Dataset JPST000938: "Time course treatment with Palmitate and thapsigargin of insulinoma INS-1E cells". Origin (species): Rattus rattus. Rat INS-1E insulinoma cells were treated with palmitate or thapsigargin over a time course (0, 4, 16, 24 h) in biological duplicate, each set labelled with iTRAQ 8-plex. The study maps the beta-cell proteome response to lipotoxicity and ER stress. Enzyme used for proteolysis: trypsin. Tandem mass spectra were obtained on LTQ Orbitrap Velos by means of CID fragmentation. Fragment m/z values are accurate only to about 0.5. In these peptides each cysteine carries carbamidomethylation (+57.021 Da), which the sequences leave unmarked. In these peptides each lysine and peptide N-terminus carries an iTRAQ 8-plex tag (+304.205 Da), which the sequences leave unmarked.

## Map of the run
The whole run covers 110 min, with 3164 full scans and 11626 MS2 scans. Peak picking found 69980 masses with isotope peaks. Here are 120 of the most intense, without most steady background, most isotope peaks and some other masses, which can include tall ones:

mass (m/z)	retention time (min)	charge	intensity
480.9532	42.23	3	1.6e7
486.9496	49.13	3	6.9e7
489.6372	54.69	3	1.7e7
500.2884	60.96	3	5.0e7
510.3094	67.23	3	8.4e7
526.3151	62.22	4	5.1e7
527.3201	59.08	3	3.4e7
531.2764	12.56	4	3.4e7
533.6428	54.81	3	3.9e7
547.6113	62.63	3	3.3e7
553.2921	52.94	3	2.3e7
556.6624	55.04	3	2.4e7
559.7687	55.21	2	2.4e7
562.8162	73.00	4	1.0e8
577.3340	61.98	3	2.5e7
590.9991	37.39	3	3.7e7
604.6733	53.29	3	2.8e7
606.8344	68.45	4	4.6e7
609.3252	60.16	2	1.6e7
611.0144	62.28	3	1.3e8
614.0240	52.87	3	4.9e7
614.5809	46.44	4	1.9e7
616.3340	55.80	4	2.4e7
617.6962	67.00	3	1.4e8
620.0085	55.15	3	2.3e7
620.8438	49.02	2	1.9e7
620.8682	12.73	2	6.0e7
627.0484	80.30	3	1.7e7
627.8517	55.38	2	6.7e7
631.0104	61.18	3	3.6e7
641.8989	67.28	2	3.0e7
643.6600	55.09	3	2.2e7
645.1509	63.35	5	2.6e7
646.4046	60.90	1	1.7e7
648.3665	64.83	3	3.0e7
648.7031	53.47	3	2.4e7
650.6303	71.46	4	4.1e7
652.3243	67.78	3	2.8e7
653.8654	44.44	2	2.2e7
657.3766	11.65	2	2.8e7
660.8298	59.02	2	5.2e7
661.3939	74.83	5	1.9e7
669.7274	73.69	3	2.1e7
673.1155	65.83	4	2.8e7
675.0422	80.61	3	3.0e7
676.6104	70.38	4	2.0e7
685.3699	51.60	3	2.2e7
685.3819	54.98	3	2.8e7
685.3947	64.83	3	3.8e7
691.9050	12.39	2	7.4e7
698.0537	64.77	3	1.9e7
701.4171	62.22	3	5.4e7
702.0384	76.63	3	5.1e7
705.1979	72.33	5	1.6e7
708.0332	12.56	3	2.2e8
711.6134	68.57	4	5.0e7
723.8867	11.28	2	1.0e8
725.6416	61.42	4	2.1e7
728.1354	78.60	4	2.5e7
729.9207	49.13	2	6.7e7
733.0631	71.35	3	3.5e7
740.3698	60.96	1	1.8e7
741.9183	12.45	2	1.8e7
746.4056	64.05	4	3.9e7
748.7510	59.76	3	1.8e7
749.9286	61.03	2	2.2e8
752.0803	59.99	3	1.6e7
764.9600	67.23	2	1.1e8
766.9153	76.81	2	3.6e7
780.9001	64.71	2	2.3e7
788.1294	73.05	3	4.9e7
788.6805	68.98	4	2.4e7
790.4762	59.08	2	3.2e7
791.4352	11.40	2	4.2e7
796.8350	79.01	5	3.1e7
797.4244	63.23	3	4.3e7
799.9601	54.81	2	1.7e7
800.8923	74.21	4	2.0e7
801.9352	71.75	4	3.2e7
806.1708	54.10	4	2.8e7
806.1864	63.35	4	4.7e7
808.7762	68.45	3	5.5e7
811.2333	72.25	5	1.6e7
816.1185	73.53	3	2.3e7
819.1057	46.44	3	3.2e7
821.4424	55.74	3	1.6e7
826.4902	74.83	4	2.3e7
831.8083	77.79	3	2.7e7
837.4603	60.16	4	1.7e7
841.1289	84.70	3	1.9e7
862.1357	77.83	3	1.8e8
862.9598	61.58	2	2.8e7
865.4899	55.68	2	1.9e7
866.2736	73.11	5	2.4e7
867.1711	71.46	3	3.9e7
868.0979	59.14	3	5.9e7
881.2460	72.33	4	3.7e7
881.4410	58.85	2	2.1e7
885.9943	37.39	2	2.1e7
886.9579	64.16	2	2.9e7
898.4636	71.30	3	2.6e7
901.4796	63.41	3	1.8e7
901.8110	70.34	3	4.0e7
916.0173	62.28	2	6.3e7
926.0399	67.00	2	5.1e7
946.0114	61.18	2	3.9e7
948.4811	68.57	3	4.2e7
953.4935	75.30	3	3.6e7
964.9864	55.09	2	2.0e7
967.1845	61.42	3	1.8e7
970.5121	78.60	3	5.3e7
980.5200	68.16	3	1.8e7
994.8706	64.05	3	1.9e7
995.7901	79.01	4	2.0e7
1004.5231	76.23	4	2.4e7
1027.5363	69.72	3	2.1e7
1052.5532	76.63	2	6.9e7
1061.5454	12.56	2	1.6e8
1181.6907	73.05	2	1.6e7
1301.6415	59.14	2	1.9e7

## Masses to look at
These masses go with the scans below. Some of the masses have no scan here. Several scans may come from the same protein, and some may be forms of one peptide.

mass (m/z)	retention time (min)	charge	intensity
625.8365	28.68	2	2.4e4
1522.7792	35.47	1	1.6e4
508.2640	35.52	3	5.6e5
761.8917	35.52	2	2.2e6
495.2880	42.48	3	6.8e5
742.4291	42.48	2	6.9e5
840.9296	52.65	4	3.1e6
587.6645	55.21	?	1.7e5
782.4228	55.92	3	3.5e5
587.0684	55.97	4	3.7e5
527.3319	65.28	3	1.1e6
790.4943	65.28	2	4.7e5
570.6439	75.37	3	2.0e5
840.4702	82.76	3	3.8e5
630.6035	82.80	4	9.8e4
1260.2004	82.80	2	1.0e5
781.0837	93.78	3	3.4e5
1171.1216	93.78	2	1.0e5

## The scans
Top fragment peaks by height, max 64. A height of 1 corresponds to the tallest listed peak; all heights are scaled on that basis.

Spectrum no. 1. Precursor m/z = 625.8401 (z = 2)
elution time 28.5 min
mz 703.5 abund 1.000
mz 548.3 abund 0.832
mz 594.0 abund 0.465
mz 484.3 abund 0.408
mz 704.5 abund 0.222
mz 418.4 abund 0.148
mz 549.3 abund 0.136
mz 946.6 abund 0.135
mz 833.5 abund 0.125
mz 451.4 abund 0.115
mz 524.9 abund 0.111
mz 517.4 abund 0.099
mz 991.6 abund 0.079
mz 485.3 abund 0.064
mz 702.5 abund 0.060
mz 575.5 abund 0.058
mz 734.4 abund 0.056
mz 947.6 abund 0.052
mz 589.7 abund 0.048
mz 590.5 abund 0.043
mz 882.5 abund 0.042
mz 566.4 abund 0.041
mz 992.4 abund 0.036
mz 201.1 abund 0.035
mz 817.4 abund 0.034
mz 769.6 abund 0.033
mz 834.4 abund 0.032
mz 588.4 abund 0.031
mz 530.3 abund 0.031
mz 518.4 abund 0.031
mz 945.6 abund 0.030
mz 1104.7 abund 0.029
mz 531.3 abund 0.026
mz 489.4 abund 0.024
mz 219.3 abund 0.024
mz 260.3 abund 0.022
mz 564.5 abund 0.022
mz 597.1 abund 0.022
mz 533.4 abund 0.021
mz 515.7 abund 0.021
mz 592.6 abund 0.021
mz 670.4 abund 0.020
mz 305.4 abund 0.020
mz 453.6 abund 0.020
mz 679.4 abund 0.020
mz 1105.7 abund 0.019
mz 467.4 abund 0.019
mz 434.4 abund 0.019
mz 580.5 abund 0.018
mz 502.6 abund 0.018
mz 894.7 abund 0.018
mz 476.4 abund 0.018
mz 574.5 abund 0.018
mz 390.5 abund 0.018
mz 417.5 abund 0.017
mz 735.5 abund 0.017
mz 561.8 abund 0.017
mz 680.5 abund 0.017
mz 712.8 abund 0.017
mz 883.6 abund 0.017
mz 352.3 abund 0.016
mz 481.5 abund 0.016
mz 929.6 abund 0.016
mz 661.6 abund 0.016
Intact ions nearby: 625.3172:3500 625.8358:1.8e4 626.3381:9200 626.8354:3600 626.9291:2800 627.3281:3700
Candidate peptides:
1. LVADPM[+15.9949]ER (0.80)
Source protein: Zinc finger CCCH type containing 13 (Zc3h13, E9PSN4, Rattus norvegicus), if the peptide is right
Marked peaks: 451.4 (y3), 548.3 (y4), 734.4 (y6), 833.5 (y7), 418.4 (b1), 517.4 (b2), 588.4 (b3), 703.5 (b4), 947.6 (b6), 530.3 (y4-H2O), 489.4 (a2), 518.4 (b2+i), 549.3 (y4+i), 704.5 (b4+i), 735.5 (y6+i), 834.4 (y7+i)

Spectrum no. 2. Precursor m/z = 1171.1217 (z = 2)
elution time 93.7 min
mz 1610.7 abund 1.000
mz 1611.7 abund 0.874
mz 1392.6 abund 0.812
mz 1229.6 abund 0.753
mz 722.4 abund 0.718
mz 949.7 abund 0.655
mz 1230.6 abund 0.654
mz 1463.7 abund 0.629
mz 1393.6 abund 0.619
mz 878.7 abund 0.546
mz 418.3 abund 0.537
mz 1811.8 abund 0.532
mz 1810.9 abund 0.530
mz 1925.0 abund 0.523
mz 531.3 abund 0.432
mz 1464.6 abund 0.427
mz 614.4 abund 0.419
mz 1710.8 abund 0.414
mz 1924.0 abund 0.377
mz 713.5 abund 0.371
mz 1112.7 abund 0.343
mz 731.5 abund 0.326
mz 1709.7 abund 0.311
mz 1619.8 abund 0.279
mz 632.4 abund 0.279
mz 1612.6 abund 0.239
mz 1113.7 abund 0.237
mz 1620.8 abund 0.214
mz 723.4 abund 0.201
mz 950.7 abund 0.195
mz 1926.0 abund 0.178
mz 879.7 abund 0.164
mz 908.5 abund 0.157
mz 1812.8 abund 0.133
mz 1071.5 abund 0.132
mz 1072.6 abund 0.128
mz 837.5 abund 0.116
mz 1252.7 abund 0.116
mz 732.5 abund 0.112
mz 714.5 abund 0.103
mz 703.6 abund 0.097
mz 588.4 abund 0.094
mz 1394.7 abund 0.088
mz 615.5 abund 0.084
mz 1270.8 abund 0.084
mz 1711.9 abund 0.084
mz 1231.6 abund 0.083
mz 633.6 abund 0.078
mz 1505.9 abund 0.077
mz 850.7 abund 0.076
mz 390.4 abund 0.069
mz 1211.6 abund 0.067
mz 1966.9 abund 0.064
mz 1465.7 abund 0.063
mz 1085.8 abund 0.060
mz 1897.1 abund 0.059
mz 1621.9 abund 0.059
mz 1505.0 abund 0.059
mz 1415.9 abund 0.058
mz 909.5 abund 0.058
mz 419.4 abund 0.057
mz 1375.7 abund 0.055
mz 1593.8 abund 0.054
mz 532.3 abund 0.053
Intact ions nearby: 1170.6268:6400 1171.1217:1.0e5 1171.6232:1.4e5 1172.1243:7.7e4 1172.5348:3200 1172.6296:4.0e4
Candidate peptides:
1. LLTVFAYGTYADYLAEAR (0.99)
Source protein: COP9 signalosome subunit 7A (Cops7a, G3V8Z9, Rattus norvegicus)
Marked peaks: 722.4 (y6), 837.5 (y7), 908.5 (y8), 1071.5 (y9), 1229.6 (y11), 1392.6 (y12), 1463.7 (y13), 1610.7 (y14), 1709.7 (y15), 1810.9 (y16), 1924.0 (y17), 418.3 (b1), 531.3 (b2), 632.4 (b3), 731.5 (b4), 878.7 (b5), 949.7 (b6), 1112.7 (b7), 1270.8 (b9), 1505.0 (b11), 1619.8 (b12), 1966.9 (b15), 1211.6 (y11-H2O), 1375.7 (y12-NH3), 1593.8 (y14-NH3), 614.4 (b3-H2O), 713.5 (b4-H2O), 1252.7 (b9-H2O), 1415.9 (b10-H2O), 390.4 (a1), 703.6 (a4), 850.7 (a5), 419.4 (b1+i), 532.3 (b2+i), 615.5 (b3-H2O+i), 633.6 (b3+i), 714.5 (b4-H2O+i), 723.4 (y6+i), 879.7 (b5+i), 909.5 (y8+i), 950.7 (b6+i), 1113.7 (b7+i), 1230.6 (y11+i), 1393.6 (y12+i), 1464.6 (y13+i), 1611.7 (y14+i), 1620.8 (b12+i), 1811.8 (y16+i), 1925.0 (y17+i)

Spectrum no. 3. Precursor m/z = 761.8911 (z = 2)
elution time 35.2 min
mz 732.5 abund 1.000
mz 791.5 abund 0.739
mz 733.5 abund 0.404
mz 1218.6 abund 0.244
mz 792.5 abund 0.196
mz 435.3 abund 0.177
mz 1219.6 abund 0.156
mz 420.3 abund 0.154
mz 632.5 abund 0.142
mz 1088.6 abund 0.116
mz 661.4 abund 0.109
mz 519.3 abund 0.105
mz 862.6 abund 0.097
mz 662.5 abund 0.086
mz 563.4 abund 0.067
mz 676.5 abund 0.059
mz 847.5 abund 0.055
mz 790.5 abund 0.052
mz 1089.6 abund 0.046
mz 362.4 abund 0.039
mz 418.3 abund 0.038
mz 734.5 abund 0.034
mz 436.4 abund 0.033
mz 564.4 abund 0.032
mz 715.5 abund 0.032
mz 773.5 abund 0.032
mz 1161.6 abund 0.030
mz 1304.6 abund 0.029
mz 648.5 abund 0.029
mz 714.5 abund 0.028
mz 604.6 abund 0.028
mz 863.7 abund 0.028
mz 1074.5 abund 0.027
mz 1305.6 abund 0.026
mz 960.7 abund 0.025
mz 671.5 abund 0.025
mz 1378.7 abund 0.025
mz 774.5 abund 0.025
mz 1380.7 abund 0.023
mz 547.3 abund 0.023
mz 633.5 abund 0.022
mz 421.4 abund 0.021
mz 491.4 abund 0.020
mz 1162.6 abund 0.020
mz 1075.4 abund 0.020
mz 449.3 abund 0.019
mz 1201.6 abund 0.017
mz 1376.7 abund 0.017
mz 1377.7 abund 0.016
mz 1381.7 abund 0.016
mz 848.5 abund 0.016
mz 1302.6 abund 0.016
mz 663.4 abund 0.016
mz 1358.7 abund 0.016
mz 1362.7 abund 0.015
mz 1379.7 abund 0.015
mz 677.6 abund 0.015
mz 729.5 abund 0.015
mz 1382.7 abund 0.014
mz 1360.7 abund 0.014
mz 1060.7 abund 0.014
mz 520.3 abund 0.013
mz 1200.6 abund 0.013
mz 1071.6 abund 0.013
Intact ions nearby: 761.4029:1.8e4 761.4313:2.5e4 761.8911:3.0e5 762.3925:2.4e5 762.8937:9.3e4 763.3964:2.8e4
Candidate peptides:
1. GSNLDAPEPYR (0.99)
Source protein: DNA (cytosine-5)-methyltransferase 1 (Dnmt1, Q9Z330, Rattus norvegicus)
Marked peaks: 435.3 (y3), 564.4 (y4), 661.4 (y5), 732.5 (y6), 847.5 (y7), 960.7 (y8), 1074.5 (y9), 1161.6 (y10), 362.4 (b1), 563.4 (b3), 676.5 (b4), 791.5 (b5), 862.6 (b6), 1088.6 (b8), 418.3 (y3-NH3), 547.3 (y4-NH3), 714.5 (y6-H2O), 715.5 (y6-NH3), 773.5 (b5-H2O), 648.5 (a4), 436.4 (y3+i), 677.6 (b4+i), 733.5 (y6+i), 792.5 (b5+i), 848.5 (y7+i), 863.7 (b6+i), 1075.4 (y9+i), 1089.6 (b8+i), 1162.6 (y10+i)

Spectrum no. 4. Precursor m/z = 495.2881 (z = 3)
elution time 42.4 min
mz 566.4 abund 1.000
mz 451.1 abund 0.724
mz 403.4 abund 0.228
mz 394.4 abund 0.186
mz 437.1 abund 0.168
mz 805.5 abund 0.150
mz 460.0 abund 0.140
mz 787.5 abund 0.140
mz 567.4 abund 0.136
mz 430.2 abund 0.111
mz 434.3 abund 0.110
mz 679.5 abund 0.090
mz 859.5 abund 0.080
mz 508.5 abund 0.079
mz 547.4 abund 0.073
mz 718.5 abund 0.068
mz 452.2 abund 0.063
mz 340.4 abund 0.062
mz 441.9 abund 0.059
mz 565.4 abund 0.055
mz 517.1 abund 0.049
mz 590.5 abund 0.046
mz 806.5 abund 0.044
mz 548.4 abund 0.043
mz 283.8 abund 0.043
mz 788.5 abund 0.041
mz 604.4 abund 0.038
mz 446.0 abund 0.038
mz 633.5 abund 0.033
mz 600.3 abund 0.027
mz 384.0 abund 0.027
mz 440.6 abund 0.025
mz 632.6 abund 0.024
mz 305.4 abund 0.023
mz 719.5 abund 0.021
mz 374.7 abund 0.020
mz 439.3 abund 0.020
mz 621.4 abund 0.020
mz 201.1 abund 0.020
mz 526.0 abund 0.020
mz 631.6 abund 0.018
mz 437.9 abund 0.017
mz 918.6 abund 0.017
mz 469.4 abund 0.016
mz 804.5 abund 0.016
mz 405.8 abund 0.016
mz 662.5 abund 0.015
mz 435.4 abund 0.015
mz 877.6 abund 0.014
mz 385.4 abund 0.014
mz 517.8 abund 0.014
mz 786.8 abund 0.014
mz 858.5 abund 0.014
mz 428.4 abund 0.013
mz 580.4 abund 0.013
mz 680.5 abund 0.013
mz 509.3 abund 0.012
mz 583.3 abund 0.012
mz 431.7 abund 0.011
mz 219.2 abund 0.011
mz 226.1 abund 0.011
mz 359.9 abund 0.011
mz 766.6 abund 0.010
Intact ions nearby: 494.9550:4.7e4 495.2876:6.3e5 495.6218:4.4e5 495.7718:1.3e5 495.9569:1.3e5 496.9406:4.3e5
Candidate peptides:
1. ELGNSLDK (0.99)
Source protein: U4/U6 small nuclear ribonucleoprotein Prp31 (Prpf31, A6KS26, Rattus norvegicus)
Marked peaks: 566.4 (y2), 283.8 (y2(2+)), 679.5 (y3), 340.4 (y3(2+)), 384.0 (y4(2+)), 434.3 (b1), 547.4 (b2), 604.4 (b3), 718.5 (b4), 805.5 (b5), 403.4 (b5(2+)), 918.6 (b6), 460.0 (b6(2+)), 787.5 (b5-H2O), 394.4 (b5-H2O(2+)), 451.1 (b6-H2O(2+)), 508.5 (b7-H2O(2+)), 435.4 (b1+i), 567.4 (y2+i), 680.5 (y3+i), 719.5 (b4+i), 806.5 (b5+i)

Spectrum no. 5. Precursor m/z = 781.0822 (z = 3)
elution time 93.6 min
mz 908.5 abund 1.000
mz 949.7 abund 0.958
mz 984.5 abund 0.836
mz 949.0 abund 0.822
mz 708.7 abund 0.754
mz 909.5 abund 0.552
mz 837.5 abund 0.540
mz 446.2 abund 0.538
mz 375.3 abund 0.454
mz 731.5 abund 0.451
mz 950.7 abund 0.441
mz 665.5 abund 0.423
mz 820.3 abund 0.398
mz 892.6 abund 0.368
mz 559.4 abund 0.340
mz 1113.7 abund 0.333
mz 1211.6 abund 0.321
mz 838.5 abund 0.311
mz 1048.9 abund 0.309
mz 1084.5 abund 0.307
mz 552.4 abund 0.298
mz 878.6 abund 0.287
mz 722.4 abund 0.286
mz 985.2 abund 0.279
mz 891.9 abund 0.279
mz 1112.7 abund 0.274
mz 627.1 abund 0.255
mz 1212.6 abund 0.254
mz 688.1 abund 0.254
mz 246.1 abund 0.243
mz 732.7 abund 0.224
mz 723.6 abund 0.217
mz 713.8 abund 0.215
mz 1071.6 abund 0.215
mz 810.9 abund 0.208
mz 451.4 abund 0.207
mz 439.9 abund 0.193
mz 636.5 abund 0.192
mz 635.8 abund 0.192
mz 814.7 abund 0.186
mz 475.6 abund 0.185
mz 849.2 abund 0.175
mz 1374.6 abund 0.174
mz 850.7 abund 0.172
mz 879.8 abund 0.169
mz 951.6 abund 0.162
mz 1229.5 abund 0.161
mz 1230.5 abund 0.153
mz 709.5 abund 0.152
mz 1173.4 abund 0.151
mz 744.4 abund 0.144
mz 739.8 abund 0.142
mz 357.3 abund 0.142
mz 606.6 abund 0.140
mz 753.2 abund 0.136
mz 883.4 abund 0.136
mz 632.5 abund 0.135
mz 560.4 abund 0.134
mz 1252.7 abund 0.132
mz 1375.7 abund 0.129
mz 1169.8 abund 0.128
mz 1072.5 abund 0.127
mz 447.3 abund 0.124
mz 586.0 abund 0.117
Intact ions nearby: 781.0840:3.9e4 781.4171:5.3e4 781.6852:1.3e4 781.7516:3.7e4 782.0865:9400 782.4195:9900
Same neutral mass as scan 2, at another charge and at about the same time. Shared peaks include that scan's b5, b6, b7, y6, y7, y8, y9 and y11.
Candidate peptides:
1. LLTVFAYGTYADYLAEAR (0.99)
Source protein: COP9 signalosome subunit 7A (Cops7a, G3V8Z9, Rattus norvegicus)
Marked peaks: 246.1 (y2), 375.3 (y3), 446.2 (y4), 559.4 (y5), 722.4 (y6), 837.5 (y7), 908.5 (y8), 1071.6 (y9), 1229.5 (y11), 632.5 (b3), 731.5 (b4), 878.6 (b5), 439.9 (b5(2+)), 949.7 (b6), 1112.7 (b7), 1169.8 (b8), 635.8 (b9(2+)), 753.2 (b11(2+)), 891.9 (b13(2+)), 949.0 (b14(2+)), 984.5 (b15(2+)), 1048.9 (b16(2+)), 1084.5 (b17(2+)), 1252.7 (b9-H2O), 627.1 (b9-H2O(2+)), 708.7 (b10-H2O(2+)), 447.3 (y4+i), 560.4 (y5+i), 732.7 (b4+i), 838.5 (y7+i), 879.8 (b5+i), 909.5 (y8+i), 950.7 (b6+i), 1072.5 (y9+i), 1230.5 (y11+i)

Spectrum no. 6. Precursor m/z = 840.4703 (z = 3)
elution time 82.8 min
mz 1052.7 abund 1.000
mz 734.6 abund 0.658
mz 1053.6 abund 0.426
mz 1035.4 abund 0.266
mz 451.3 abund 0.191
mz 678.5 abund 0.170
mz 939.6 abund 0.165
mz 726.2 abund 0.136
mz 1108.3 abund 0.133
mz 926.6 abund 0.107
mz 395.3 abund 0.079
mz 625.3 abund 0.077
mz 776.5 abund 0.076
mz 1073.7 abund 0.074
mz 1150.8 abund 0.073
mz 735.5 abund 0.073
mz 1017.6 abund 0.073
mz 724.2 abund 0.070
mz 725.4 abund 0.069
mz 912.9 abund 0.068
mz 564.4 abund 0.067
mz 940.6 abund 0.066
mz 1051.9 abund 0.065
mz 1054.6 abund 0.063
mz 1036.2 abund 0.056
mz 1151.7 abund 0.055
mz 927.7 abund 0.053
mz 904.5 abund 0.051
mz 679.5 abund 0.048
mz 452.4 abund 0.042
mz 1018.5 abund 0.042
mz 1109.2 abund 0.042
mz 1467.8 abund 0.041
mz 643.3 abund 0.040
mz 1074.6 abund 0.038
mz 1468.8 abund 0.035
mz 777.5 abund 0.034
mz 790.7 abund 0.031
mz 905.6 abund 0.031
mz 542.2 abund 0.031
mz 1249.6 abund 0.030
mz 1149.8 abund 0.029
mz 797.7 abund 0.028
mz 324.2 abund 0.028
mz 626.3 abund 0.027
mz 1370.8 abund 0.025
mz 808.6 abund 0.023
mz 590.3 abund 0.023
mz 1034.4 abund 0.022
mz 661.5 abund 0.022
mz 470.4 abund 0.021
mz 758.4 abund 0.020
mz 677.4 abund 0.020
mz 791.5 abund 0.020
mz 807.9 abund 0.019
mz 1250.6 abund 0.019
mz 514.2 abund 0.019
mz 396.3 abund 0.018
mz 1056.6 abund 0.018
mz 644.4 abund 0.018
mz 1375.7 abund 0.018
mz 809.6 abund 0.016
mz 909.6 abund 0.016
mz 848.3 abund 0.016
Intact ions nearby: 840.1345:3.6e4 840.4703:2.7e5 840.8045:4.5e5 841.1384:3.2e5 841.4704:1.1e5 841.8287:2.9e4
Candidate peptides:
1. LGDSVYLPPEAFTFNIK (0.99)
Source protein: DNA (cytosine-5)-methyltransferase 1 (Dnmt1, Q9Z330, Rattus norvegicus)
Marked peaks: 451.3 (y1), 564.4 (y2), 678.5 (y3), 926.6 (y5), 1073.7 (y6), 1370.8 (y9), 1467.8 (y10), 734.6 (y10(2+)), 1051.9 (y16(2+)), 590.3 (b3), 677.4 (b4), 776.5 (b5), 939.6 (b6), 1052.7 (b7), 1149.8 (b8), 1375.7 (b10), 797.7 (b12(2+)), 1035.4 (b16(2+)), 661.5 (y3-NH3), 758.4 (b5-H2O), 452.4 (y1+i), 777.5 (b5+i), 927.7 (y5+i), 940.6 (b6+i), 1053.6 (b7+i), 1074.6 (y6+i), 1468.8 (y10+i)

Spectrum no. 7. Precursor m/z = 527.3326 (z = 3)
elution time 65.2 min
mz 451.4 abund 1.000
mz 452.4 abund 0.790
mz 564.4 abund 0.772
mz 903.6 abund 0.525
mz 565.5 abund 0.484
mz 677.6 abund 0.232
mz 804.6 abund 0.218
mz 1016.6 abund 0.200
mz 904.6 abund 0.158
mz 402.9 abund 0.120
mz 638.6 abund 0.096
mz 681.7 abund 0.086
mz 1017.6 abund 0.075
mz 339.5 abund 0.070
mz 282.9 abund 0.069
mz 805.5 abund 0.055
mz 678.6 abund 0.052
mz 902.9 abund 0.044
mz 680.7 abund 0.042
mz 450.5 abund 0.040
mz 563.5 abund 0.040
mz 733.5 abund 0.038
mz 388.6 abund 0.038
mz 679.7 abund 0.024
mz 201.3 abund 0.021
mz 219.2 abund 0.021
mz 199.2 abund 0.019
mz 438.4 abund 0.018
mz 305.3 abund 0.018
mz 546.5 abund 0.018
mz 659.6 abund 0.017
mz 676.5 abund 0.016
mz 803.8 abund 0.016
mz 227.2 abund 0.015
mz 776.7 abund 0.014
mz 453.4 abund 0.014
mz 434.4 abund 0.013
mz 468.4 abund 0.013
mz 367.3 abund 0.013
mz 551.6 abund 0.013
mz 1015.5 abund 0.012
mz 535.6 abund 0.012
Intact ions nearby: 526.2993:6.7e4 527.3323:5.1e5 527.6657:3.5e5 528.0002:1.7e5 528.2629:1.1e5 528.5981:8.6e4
Candidate peptides:
1. EALDAVLIK (0.99)
Source protein: Phosphorylase b kinase regulatory subunit alpha, skeletal muscle isoform (Phka1, Q64649, Rattus norvegicus)
Marked peaks: 451.4 (y1), 564.4 (y2), 282.9 (y2(2+)), 677.6 (y3), 339.5 (y3(2+)), 733.5 (b4), 804.6 (b5), 402.9 (b5(2+)), 903.6 (b6), 1016.6 (b7), 678.6 (y3+i), 805.5 (b5+i), 904.6 (b6+i), 1017.6 (b7+i)

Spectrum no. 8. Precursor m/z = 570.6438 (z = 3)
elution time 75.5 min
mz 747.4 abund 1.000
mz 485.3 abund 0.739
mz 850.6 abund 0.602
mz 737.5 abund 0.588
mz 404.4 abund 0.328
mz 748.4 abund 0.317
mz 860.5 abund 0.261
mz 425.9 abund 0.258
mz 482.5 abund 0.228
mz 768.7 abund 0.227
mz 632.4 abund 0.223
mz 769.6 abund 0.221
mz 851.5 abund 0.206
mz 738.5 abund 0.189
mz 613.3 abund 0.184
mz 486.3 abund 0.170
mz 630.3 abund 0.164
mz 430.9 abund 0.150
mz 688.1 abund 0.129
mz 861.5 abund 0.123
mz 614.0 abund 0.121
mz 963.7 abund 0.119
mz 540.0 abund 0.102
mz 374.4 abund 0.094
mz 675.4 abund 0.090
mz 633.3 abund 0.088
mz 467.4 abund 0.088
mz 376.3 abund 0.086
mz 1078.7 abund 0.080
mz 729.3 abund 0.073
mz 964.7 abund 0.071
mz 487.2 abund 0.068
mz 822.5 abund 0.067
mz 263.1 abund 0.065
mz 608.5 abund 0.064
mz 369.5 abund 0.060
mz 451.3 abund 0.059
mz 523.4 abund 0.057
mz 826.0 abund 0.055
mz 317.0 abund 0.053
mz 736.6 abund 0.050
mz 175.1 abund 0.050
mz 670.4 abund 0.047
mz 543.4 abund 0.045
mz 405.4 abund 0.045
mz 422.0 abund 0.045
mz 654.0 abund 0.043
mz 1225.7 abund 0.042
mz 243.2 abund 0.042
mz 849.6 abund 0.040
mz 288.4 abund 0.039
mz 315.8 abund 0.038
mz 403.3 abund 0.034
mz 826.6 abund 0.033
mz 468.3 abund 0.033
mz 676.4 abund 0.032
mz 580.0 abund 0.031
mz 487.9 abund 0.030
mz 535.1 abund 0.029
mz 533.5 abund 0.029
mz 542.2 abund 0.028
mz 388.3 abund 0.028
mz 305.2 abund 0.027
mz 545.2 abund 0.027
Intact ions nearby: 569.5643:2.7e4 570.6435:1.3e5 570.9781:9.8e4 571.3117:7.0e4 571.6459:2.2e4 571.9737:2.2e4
Candidate peptides:
1. VFGELLDM[+15.9949]PNVR (0.99)
Source protein: COP9 signalosome subunit 7A (Cops7a, G3V8Z9, Rattus norvegicus)
Marked peaks: 175.1 (y1), 388.3 (y3), 485.3 (y4), 243.2 (y4(2+)), 632.4 (y5), 747.4 (y6), 374.4 (y6(2+)), 860.5 (y7), 430.9 (y7(2+)), 654.0 (y11(2+)), 404.4 (b1), 608.5 (b3), 737.5 (b4), 850.6 (b5), 425.9 (b5(2+)), 963.7 (b6), 482.5 (b6(2+)), 1078.7 (b7), 540.0 (b7(2+)), 1225.7 (b8), 613.3 (b8(2+)), 768.7 (b11(2+)), 467.4 (y4-H2O), 376.3 (a1), 523.4 (a2), 405.4 (b1+i), 486.3 (y4+i), 633.3 (y5+i), 738.5 (b4+i), 748.4 (y6+i), 851.5 (b5+i), 861.5 (y7+i), 964.7 (b6+i)

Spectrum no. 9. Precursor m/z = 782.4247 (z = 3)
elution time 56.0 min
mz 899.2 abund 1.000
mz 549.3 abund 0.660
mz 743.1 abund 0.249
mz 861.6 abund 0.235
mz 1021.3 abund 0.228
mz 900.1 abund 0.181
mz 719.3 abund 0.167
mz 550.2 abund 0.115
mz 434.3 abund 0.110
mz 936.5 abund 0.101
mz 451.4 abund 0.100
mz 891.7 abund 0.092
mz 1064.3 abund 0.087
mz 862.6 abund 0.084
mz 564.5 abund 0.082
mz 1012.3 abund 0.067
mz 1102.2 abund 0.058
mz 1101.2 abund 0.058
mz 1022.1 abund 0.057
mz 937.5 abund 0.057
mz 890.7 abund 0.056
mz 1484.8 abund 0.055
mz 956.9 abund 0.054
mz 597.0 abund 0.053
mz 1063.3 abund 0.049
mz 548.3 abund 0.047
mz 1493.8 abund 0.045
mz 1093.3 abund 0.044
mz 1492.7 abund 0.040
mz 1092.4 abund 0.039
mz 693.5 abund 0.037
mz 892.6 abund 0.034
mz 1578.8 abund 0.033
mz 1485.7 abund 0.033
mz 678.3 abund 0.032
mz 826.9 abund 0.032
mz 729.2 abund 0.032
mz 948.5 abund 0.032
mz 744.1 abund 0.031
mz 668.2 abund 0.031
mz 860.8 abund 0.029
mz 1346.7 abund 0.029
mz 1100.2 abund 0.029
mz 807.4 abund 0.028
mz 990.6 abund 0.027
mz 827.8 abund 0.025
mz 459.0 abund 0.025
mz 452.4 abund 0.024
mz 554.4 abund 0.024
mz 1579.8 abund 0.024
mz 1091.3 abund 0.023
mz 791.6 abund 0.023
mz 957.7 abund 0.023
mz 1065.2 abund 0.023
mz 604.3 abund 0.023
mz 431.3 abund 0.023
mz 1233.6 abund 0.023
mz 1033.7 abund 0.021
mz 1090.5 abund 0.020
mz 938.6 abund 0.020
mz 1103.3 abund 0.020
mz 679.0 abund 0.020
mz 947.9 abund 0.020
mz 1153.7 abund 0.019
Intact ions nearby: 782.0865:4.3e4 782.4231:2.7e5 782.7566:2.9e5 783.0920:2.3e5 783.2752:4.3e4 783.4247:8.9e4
Candidate peptides:
1. EDPNRLYYEPAELK (0.99)
Source protein: Phosphorylase b kinase regulatory subunit alpha, skeletal muscle isoform (Phka1, Q64649, Rattus norvegicus)
Marked peaks: 451.4 (y1), 564.5 (y2), 693.5 (y3), 861.6 (y5), 990.6 (y6), 1153.7 (y7), 899.2 (y12(2+)), 434.3 (b1), 549.3 (b2), 459.0 (b5(2+)), 597.0 (b7(2+)), 678.3 (b8(2+)), 1484.8 (b9), 743.1 (b9(2+)), 791.6 (b10(2+)), 826.9 (b11(2+)), 891.7 (b12(2+)), 452.4 (y1+i), 550.2 (b2+i), 862.6 (y5+i), 1485.7 (b9+i)

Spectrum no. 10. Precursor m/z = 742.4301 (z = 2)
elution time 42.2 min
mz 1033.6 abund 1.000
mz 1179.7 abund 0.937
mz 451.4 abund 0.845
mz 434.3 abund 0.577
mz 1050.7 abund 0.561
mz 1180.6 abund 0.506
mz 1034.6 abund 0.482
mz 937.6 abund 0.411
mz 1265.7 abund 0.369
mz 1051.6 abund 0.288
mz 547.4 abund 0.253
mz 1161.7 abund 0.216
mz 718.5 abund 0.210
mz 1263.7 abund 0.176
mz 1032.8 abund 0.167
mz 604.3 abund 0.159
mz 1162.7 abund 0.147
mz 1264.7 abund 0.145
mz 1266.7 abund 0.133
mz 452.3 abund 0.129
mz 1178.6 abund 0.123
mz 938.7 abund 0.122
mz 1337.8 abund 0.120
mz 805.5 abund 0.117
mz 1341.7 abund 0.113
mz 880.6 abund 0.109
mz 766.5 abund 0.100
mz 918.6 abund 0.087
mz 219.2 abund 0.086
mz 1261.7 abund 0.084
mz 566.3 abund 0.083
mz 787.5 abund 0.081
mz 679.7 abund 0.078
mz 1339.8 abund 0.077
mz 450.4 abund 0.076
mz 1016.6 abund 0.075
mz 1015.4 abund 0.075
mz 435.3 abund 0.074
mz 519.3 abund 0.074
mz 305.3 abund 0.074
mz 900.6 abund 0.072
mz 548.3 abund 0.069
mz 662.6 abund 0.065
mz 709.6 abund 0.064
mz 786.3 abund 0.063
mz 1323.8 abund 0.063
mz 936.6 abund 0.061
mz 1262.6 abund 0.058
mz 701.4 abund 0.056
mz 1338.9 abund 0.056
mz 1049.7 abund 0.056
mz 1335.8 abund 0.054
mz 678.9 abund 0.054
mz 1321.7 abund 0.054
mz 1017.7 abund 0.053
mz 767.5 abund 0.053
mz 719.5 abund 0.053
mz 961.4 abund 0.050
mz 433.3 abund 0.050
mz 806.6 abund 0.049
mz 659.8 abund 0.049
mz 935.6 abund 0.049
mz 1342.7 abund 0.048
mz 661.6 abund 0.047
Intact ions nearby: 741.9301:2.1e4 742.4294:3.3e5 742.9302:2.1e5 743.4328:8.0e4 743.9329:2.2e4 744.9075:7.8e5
The same neutral mass as scan 4, at another charge and at about the same time. Recurring here: scan 4's b1, b2, b3, b4, b5, b6, y2 and y3.
Candidate peptides:
1. ELGNSLDK (0.99)
Source protein: U4/U6 small nuclear ribonucleoprotein Prp31 (Prpf31, A6KS26, Rattus norvegicus)
Marked peaks: 451.4 (y1), 566.3 (y2), 679.7 (y3), 766.5 (y4), 880.6 (y5), 937.6 (y6), 1050.7 (y7), 434.3 (b1), 547.4 (b2), 604.3 (b3), 718.5 (b4), 805.5 (b5), 918.6 (b6), 1033.6 (b7), 433.3 (y1-H2O), 661.6 (y3-H2O), 662.6 (y3-NH3), 701.4 (b4-NH3), 787.5 (b5-H2O), 900.6 (b6-H2O), 1016.6 (b7-NH3), 519.3 (a2), 435.3 (b1+i), 452.3 (y1+i), 719.5 (b4+i), 767.5 (y4+i), 806.6 (b5+i), 938.7 (y6+i), 1017.7 (b7-NH3+i), 1034.6 (b7+i), 1051.6 (y7+i)

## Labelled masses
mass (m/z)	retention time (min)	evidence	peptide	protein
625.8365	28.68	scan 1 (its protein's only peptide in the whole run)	LVADPM[+15.9949]ER (uncertain)	Zc3h13, if the peptide is right (rests on one peptide)
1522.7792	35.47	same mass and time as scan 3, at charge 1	GSNLDAPEPYR	Dnmt1
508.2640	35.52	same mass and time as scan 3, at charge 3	GSNLDAPEPYR	Dnmt1
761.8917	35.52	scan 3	GSNLDAPEPYR	Dnmt1
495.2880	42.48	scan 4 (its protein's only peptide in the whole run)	ELGNSLDK	Prpf31 (rests on one peptide)
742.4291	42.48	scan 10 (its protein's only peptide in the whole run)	ELGNSLDK	Prpf31 (rests on one peptide)
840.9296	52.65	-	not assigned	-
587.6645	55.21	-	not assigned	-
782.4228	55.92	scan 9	EDPNRLYYEPAELK	Phka1
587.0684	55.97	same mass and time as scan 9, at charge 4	EDPNRLYYEPAELK	Phka1
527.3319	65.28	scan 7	EALDAVLIK	Phka1
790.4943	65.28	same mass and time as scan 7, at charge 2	EALDAVLIK	Phka1
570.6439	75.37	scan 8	VFGELLDM[+15.9949]PNVR	Cops7a
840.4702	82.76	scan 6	LGDSVYLPPEAFTFNIK	Dnmt1
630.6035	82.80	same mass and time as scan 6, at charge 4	LGDSVYLPPEAFTFNIK	Dnmt1
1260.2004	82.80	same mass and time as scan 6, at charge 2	LGDSVYLPPEAFTFNIK	Dnmt1
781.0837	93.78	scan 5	LLTVFAYGTYADYLAEAR	Cops7a
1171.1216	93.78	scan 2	LLTVFAYGTYADYLAEAR	Cops7a

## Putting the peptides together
- Scans 2, 5 and 8: 2 peptides of COP9 signalosome subunit 7A (Cops7a, G3V8Z9, Rattus norvegicus). These scans cover residues 61-72 and 85-102 of its 294 residues.
- Scans 3 and 6: 2 peptides of DNA (cytosine-5)-methyltransferase 1 (Dnmt1, Q9Z330, Rattus norvegicus). These scans cover residues 939-955 and 987-997 of its 1622 residues.
- Scans 7 and 9: 2 peptides of Phosphorylase b kinase regulatory subunit alpha, skeletal muscle isoform (Phka1, Q64649, Rattus norvegicus). These scans cover residues 307-320 and 354-362 of its 1242 residues.